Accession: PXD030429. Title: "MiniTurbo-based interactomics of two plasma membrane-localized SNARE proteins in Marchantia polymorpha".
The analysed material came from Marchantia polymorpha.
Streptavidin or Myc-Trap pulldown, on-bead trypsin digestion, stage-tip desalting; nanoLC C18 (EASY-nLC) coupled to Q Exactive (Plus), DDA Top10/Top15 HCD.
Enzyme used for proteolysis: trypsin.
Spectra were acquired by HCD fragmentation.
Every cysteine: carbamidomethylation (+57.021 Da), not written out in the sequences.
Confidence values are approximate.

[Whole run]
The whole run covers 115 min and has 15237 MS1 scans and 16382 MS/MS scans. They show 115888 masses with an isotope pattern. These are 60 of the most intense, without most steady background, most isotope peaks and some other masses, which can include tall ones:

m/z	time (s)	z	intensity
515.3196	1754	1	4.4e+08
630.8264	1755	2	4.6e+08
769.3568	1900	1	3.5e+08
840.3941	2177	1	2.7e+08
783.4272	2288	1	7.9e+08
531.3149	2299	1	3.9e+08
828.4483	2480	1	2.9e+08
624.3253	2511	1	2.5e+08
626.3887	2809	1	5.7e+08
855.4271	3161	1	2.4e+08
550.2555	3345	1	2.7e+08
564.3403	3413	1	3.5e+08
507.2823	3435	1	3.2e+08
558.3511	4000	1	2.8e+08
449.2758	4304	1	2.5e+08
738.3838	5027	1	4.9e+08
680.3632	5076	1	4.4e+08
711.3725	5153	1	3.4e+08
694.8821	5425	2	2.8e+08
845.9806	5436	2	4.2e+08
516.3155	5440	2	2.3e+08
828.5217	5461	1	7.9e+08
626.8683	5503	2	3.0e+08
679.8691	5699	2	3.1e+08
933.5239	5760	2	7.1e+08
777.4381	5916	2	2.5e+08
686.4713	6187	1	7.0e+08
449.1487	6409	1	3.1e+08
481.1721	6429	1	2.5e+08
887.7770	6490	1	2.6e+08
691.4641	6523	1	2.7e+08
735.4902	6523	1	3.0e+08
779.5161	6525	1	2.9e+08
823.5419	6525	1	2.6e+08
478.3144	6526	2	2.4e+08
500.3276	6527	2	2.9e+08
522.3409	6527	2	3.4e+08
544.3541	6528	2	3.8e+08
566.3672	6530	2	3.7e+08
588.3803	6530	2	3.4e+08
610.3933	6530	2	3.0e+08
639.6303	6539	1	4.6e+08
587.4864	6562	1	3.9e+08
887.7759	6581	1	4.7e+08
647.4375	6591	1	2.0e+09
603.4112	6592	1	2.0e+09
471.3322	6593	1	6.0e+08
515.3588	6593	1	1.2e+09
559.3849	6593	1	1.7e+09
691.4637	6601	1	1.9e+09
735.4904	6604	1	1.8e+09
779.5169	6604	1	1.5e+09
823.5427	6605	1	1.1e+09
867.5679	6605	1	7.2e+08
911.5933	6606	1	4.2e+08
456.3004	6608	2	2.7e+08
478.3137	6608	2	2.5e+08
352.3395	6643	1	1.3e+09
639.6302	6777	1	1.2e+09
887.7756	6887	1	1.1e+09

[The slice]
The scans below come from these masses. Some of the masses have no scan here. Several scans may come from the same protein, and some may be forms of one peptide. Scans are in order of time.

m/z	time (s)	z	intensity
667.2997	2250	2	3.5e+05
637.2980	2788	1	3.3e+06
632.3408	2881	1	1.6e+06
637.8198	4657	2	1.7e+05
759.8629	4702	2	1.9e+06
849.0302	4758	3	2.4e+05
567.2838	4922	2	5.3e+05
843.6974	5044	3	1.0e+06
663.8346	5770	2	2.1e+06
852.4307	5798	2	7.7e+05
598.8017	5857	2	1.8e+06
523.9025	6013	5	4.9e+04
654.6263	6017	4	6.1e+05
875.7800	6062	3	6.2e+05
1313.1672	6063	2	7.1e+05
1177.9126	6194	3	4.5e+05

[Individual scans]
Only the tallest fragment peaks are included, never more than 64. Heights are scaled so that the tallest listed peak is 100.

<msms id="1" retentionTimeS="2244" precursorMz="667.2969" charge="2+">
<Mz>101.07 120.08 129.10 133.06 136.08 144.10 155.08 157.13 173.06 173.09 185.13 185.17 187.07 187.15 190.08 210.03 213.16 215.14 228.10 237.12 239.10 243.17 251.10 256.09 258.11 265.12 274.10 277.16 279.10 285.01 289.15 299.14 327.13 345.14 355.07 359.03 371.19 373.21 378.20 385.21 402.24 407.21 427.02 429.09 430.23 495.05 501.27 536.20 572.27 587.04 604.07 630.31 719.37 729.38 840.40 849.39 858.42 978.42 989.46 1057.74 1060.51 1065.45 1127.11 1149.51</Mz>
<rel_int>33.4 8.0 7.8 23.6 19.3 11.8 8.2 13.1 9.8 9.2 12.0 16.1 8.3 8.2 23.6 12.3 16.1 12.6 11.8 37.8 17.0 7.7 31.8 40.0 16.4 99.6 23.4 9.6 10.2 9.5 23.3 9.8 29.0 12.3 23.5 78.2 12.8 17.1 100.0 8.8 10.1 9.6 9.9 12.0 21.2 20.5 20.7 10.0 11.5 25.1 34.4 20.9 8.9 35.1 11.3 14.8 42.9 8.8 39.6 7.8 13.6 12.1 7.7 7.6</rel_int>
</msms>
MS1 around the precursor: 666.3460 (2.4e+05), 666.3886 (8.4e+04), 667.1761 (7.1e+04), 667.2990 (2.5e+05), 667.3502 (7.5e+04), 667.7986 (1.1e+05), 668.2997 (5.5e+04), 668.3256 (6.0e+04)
Call: DGTAMEVEAGPEK 0.90
Protein: 26S proteasome non-ATPase regulatory subunit 1 homolog (AXG93_2458s1040, A0A176VH78)
Peaks accounted for:
373.21: y3
430.23: y4
501.27: y5
630.31: y6
729.38: y7
858.42: y8
989.46: y9
1060.51: y10
173.06: b2
274.10: b3
345.14: b4
129.10: y1-H2O
840.40: y8-H2O
572.27: y11-H2O²⁺
256.09: b3-H2O
327.13: b4-H2O
258.11: int. EAG

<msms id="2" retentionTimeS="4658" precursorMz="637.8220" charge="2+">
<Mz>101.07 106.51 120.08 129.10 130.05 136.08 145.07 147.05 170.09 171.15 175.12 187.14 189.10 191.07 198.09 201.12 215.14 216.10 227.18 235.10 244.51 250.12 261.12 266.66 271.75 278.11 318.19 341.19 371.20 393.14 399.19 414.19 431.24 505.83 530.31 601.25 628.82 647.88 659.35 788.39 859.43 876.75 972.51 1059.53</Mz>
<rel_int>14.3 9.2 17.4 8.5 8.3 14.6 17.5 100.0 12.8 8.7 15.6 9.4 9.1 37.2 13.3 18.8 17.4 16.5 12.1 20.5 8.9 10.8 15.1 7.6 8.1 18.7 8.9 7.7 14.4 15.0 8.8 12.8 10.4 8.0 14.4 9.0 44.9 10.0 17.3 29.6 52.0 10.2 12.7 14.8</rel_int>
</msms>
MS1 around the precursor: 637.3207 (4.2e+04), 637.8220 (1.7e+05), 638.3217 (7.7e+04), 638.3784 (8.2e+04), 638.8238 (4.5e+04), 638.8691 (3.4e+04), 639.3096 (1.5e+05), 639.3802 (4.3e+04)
Call: QSSIAEEVQQR 0.99
Protein: Uncharacterized protein (AXG93_104s1000, A0A176WR11)
Peaks accounted for:
175.12: y1
431.24: y3
530.31: y4
659.35: y5
788.39: y6
859.43: y7
972.51: y8
216.10: b2
198.09: b2-H2O
399.19: b4-NH3
101.07: a1
628.82: precursor-H2O²⁺

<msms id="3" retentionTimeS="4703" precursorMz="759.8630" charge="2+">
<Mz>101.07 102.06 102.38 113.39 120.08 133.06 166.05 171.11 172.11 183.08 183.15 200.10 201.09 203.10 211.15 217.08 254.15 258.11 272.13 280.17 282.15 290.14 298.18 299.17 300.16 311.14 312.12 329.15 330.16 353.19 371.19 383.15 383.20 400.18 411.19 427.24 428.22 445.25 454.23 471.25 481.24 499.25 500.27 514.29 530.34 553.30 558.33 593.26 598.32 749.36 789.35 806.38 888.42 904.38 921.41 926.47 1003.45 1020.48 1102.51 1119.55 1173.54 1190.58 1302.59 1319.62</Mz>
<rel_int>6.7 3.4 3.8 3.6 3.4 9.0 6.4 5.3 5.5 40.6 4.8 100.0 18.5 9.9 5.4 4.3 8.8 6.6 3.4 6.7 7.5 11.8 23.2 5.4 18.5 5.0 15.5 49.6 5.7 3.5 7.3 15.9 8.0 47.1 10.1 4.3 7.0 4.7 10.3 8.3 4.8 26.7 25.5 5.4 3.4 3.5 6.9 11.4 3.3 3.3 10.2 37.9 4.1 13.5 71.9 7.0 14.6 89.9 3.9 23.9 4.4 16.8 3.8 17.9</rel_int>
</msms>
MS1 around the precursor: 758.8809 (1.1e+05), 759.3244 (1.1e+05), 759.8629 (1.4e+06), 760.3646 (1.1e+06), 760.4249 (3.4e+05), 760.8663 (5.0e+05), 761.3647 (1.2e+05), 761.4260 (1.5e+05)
Call: no reliable match

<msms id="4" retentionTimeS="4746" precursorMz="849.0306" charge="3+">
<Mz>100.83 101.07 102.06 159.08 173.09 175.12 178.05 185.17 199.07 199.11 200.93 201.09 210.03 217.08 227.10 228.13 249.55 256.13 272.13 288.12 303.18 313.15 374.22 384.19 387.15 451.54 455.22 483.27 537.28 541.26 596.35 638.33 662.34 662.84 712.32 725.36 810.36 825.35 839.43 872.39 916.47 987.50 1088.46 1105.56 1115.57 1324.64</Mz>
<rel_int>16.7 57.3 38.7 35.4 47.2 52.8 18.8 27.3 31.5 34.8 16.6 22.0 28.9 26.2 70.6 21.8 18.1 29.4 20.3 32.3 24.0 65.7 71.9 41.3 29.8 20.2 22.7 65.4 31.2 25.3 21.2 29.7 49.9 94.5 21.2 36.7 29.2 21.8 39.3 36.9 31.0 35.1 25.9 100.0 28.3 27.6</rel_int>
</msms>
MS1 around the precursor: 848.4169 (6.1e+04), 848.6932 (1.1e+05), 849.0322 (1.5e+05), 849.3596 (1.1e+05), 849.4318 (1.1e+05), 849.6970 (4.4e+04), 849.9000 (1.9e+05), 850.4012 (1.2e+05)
Call: ESPEPTAAAEDAAESSEM[Oxidation]STYAQR isolated at M+1 0.90
Protein: 26S proteasome non-ATPase regulatory subunit 1 homolog (AXG93_2458s1040, A0A176VH78)
Peaks accounted for:
175.12: y1
303.18: y2
374.22: y3
537.28: y4
638.33: y5
725.36: y6
872.39: y7
1088.46: y9
217.08: b2
712.32: b7
199.07: b2-H2O
102.06: a1
272.13: int. AAE
288.12: int. AES
387.15: int. AAED
541.26: int. PTAAAE
101.07: imm. Q

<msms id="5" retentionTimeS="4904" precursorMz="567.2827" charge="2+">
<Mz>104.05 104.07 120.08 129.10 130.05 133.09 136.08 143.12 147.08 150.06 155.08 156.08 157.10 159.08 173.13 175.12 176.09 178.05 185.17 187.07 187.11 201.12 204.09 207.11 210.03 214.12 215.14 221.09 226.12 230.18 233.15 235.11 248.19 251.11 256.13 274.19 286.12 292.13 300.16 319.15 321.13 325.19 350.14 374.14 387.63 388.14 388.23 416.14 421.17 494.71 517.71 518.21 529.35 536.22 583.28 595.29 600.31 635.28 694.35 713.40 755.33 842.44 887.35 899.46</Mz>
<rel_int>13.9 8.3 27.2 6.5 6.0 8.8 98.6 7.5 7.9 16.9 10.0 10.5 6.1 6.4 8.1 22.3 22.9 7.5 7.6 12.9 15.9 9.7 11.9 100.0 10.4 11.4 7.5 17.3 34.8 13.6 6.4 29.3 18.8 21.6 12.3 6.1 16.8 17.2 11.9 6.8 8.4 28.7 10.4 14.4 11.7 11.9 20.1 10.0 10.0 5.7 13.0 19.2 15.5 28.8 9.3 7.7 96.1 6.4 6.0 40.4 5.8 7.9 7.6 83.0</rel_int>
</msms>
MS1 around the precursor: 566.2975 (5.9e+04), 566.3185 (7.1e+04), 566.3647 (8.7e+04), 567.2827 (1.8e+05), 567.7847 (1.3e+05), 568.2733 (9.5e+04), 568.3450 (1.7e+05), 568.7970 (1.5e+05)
Call: AYGELPDNVR 0.99
Protein: Eukaryotic translation initiation factor 4C (AXG93_402s1340, A0A176WDN5)
Peaks accounted for:
175.12: y1
274.19: y2
388.23: y3
600.31: y5
713.40: y6
842.44: y7
899.46: y8
235.11: b2
292.13: b3
421.17: b4
583.28: y5-NH3
207.11: a2
159.08: int. GE-CO
187.07: int. GE
214.12: int. NV
221.09: int. YG
300.16: int. GEL
350.14: int. YGE
136.08: imm. Y

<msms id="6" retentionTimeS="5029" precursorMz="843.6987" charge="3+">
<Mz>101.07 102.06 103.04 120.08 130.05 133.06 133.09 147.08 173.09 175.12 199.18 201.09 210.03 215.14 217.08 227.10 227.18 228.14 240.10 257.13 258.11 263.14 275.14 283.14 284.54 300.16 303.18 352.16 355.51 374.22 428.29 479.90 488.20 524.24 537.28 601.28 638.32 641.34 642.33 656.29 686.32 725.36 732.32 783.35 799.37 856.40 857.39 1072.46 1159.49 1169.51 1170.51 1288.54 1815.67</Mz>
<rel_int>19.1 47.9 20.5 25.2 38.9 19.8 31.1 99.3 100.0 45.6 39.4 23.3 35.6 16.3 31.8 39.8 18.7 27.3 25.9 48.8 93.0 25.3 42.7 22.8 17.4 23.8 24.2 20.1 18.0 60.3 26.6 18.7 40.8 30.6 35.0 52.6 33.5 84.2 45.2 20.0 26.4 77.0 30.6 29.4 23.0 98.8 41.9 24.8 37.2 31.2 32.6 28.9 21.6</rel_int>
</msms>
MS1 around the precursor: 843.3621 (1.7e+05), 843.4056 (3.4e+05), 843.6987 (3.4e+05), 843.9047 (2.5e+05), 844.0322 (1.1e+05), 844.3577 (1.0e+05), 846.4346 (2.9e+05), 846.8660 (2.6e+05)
Call: ESPEPTAAAEDAAESSEMSTYAQR isolated at M+1 0.99
Protein: 26S proteasome non-ATPase regulatory subunit 1 homolog (AXG93_2458s1040, A0A176VH78)
Peaks accounted for:
175.12: y1
303.18: y2
374.22: y3
537.28: y4
638.32: y5
725.36: y6
856.40: y7
1072.46: y9
1159.49: y10
1288.54: y11
217.08: b2
783.35: b8
1169.51: b12
102.06: a1
258.11: int. DAA
101.07: imm. Q
1170.51: b12 isotope

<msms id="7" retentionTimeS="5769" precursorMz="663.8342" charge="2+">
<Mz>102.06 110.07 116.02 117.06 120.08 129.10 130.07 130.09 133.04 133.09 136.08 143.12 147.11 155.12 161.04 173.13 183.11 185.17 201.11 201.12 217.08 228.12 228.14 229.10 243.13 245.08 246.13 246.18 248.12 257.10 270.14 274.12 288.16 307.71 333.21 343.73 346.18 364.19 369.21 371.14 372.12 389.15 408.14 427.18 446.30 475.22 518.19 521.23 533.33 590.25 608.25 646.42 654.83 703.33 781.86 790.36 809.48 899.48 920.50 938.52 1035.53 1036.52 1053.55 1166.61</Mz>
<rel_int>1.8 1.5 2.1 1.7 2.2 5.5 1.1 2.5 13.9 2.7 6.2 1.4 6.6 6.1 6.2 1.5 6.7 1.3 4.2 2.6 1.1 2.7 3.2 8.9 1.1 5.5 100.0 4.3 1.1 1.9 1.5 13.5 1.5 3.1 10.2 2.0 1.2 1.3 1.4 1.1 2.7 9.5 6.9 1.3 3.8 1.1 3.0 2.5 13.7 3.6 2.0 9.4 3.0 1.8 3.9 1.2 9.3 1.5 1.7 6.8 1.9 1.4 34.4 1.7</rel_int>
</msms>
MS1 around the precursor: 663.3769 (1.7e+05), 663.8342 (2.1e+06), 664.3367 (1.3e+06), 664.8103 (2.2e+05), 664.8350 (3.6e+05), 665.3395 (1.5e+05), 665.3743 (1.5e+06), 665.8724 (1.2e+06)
Call: CIDEYISLSVK 0.99
Protein: 26S proteasome non-ATPase regulatory subunit 1 homolog (AXG93_2458s1040, A0A176VH78)
Peaks accounted for:
147.11: y1
246.18: y2
333.21: y3
446.30: y4
533.33: y5
646.42: y6
809.48: y7
938.52: y8
1053.55: y9
274.12: b2
389.15: b3
518.19: b4
129.10: y1-H2O
130.09: y1-NH3
1035.53: y9-H2O
1036.52: y9-NH3
371.14: b3-H2O
133.04: a1
246.13: a2
654.83: precursor-H2O²⁺
173.13: int. IS-CO
183.11: int. IS-H2O
201.12: int. IS
217.08: int. DE-CO
245.08: int. DE
270.14: int. SLS-H2O
288.16: int. SLS
346.18: int. YIS-H2O
364.19: int. YIS
408.14: int. DEY
521.23: int. IDEY
102.06: imm. E
136.08: imm. Y

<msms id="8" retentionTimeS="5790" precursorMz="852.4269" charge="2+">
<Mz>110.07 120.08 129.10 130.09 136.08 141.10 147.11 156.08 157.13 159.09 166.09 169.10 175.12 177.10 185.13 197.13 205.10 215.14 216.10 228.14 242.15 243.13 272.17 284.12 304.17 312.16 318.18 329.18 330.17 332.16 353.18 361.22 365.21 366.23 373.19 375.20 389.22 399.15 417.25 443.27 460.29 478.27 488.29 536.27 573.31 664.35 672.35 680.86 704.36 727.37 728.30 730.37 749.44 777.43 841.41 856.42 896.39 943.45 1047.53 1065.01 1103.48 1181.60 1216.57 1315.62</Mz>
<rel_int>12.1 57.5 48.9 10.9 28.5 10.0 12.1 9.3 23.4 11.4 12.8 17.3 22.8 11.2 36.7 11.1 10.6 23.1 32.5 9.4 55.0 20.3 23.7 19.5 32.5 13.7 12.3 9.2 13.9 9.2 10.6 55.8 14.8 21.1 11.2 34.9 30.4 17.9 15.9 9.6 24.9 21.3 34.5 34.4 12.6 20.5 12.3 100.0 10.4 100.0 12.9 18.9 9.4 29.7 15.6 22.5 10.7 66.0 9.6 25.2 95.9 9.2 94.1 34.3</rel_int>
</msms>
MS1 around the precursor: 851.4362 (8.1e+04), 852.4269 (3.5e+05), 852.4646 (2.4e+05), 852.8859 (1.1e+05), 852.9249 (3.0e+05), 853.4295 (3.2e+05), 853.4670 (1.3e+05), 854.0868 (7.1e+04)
Call: ALGFVLCSEPEQTPR 0.99
Protein: 26S proteasome non-ATPase regulatory subunit 1 homolog (AXG93_2458s1040, A0A176VH78)
Peaks accounted for:
175.12: y1
272.17: y2
727.37: y6
856.42: y7
943.45: y8
1103.48: y9
1216.57: y10
1315.62: y11
185.13: b2
242.15: b3
389.22: b4
488.29: b5
157.13: a2
361.22: a4
460.29: a5
177.10: int. GF-CO
205.10: int. GF
304.17: int. GFV
318.18: int. LGF
417.25: int. LGFV
120.08: imm. F

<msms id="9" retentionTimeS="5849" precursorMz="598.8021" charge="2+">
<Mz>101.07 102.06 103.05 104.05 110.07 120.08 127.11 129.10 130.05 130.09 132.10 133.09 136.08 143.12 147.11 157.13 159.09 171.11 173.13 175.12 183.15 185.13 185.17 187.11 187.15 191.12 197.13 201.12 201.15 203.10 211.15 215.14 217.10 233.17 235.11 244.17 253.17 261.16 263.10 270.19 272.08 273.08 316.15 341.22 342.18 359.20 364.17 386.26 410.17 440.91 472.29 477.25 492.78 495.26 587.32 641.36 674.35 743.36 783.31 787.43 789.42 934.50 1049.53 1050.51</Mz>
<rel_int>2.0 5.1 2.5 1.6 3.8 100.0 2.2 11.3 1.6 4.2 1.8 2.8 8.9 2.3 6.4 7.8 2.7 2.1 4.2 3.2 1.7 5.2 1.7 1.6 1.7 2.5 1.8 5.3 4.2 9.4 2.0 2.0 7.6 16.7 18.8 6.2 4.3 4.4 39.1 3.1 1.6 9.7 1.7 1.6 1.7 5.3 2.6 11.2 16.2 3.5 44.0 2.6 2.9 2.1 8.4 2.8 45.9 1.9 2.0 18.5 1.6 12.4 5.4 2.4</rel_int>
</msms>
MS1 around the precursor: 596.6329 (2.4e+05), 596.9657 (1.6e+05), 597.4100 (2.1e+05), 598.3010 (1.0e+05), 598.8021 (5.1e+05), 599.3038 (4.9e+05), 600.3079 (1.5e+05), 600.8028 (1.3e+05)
Call: FDFISDIRPS 0.99
Protein: 26S proteasome non-ATPase regulatory subunit 1 homolog (AXG93_2458s1040, A0A176VH78)
Peaks accounted for:
203.10: y2
359.20: y3
472.29: y4
587.32: y5
674.35: y6
787.43: y7
934.50: y8
1049.53: y9
263.10: b2
410.17: b3
342.18: y3-NH3
235.11: a2
173.13: int. IS-CO
201.12: int. IS
233.17: int. FI-CO
261.16: int. FI
270.19: int. IR
316.15: int. ISD
120.08: imm. F

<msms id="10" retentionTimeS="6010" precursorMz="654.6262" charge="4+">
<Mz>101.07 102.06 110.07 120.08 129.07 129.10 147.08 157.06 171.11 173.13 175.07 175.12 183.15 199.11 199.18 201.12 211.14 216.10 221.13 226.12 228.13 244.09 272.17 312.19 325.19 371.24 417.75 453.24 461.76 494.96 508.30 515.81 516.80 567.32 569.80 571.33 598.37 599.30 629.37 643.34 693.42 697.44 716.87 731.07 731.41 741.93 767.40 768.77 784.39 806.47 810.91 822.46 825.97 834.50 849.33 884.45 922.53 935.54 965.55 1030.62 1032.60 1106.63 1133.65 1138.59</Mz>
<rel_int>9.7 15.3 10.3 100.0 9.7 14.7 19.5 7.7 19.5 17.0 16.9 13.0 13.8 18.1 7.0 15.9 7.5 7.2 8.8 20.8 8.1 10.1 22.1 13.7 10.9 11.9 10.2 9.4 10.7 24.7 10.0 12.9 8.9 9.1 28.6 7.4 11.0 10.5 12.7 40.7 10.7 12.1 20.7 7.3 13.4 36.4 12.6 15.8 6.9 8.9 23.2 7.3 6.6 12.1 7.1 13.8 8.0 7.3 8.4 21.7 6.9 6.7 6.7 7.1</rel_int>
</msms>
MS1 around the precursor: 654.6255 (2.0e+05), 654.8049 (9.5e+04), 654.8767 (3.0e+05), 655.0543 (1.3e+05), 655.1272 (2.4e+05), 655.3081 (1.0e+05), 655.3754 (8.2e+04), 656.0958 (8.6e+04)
Call: TPLLAREPSPAPQVQPVHVVQPVR 0.99
Protein: 26S proteasome non-ATPase regulatory subunit 1 homolog (AXG93_2458s1040, A0A176VH78)
Peaks accounted for:
175.12: y1
371.24: y3
598.37: y5
697.44: y6
834.50: y7
417.75: y7²⁺
1030.62: y9
515.81: y9²⁺
629.37: y11²⁺
693.42: y12²⁺
741.93: y13²⁺
494.96: y13³⁺
825.97: y15²⁺
731.07: y20³⁺
768.77: y21³⁺
806.47: y22³⁺
199.11: b2
312.19: b3
965.55: b9
1133.65: b11
567.32: b11²⁺
571.33: y10-NH3²⁺
171.11: a2
325.19: int. PQV
453.24: int. PQVQ
101.07: imm. Q
102.06: imm. E
110.07: imm. H
731.41: y20³⁺ isotope

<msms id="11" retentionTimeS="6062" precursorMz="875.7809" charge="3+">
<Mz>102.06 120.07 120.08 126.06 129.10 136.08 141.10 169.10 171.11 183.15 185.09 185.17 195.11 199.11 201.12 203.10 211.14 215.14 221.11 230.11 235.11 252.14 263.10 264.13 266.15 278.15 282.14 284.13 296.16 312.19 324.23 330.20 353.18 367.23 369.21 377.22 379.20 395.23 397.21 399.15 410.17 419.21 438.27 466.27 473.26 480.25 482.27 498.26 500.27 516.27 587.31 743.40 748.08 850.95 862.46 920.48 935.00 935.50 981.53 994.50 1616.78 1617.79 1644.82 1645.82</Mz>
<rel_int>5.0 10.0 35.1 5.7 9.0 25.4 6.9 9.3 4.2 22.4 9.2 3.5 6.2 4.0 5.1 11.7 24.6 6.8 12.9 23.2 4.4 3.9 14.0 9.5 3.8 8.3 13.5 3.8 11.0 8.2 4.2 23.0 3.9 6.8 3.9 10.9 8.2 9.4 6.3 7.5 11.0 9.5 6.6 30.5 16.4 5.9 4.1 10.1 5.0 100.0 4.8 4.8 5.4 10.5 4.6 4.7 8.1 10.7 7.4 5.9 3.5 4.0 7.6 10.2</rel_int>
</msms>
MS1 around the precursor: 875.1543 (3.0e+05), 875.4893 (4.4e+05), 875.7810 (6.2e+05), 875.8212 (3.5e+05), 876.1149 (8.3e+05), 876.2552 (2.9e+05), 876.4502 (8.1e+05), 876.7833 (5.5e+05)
Call: FDFISDIRPSVFGYPPSIAPPTTT 0.90
Protein: 26S proteasome non-ATPase regulatory subunit 1 homolog (AXG93_2458s1040, A0A176VH78)
Peaks accounted for:
120.07: y1
221.11: y2
419.21: y4
516.27: y5
587.31: y6
981.53: y10
263.10: b2
410.17: b3
994.50: b8
1644.82: b14
102.06: y1-H2O
203.10: y2-H2O
498.26: y5-H2O
235.11: a2
264.13: int. PPS-H2O
266.15: int. APP
278.15: int. PPT-H2O
282.14: int. PPS
296.16: int. PPT
369.21: int. PSIA
395.23: int. PPSI
397.21: int. PPTT
466.27: int. PPSIA
120.08: imm. F
136.08: imm. Y
1645.82: b14 isotope

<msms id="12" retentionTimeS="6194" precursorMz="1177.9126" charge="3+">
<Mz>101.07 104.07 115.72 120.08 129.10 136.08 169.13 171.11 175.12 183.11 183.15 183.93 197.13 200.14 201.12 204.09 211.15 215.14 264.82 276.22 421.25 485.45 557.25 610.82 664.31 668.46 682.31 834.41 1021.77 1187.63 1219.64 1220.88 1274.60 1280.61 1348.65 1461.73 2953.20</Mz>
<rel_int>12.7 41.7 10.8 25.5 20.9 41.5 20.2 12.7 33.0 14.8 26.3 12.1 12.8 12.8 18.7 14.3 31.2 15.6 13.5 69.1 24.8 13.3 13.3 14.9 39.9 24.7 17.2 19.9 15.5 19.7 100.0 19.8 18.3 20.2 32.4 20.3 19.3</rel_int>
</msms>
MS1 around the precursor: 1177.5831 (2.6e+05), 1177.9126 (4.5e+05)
Call: YGAAMAVGISCAGTASSEAISLLEPLTSDAVDFVR isolated at M+2 0.60
Protein: 26S proteasome non-ATPase regulatory subunit 1 homolog (AXG93_2458s1040, A0A176VH78), if the peptide is right
Peaks accounted for:
175.12: y1
421.25: y3
1219.64: y11
1348.65: y12
1461.73: y13
664.31: b7
834.41: b9
120.08: imm. F
136.08: imm. Y

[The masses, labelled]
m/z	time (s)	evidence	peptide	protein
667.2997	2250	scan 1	DGTAMEVEAGPEK	26S proteasome non-ATPase regulatory subunit 1 homolog (A0A176VH78)
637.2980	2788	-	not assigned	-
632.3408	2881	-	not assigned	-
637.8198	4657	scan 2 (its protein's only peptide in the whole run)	QSSIAEEVQQR	Uncharacterized protein (A0A176WR11) (rests on one peptide)
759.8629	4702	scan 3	not assigned	-
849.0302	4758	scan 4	ESPEPTAAAEDAAESSEM[Oxidation]STYAQR isolated at M+1	26S proteasome non-ATPase regulatory subunit 1 homolog (A0A176VH78)
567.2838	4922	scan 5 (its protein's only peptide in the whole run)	AYGELPDNVR	Eukaryotic translation initiation factor 4C (A0A176WDN5) (rests on one peptide)
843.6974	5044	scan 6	ESPEPTAAAEDAAESSEMSTYAQR isolated at M+1	26S proteasome non-ATPase regulatory subunit 1 homolog (A0A176VH78)
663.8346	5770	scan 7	CIDEYISLSVK	26S proteasome non-ATPase regulatory subunit 1 homolog (A0A176VH78)
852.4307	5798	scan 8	ALGFVLCSEPEQTPR	26S proteasome non-ATPase regulatory subunit 1 homolog (A0A176VH78)
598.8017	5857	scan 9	FDFISDIRPS	26S proteasome non-ATPase regulatory subunit 1 homolog (A0A176VH78)
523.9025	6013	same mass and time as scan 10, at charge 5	TPLLAREPSPAPQVQPVHVVQPVR	26S proteasome non-ATPase regulatory subunit 1 homolog (A0A176VH78)
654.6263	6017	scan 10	TPLLAREPSPAPQVQPVHVVQPVR	26S proteasome non-ATPase regulatory subunit 1 homolog (A0A176VH78)
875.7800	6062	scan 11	FDFISDIRPSVFGYPPSIAPPTTT	26S proteasome non-ATPase regulatory subunit 1 homolog (A0A176VH78)
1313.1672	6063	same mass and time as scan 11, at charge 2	FDFISDIRPSVFGYPPSIAPPTTT	26S proteasome non-ATPase regulatory subunit 1 homolog (A0A176VH78)
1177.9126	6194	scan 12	YGAAMAVGISCAGTASSEAISLLEPLTSDAVDFVR isolated at M+2 (uncertain)	26S proteasome non-ATPase regulatory subunit 1 homolog (A0A176VH78), if the peptide is right

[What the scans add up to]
- Scans 1, 4, 6, 7, 8, 9, 10 and 11: 7 peptides of 26S proteasome non-ATPase regulatory subunit 1 homolog (AXG93_2458s1040, A0A176VH78). These scans cover residues 157-167, 379-426, 728-742, 907-930 and 990-1002 of its 1105 residues. Scan 12 may belong here too.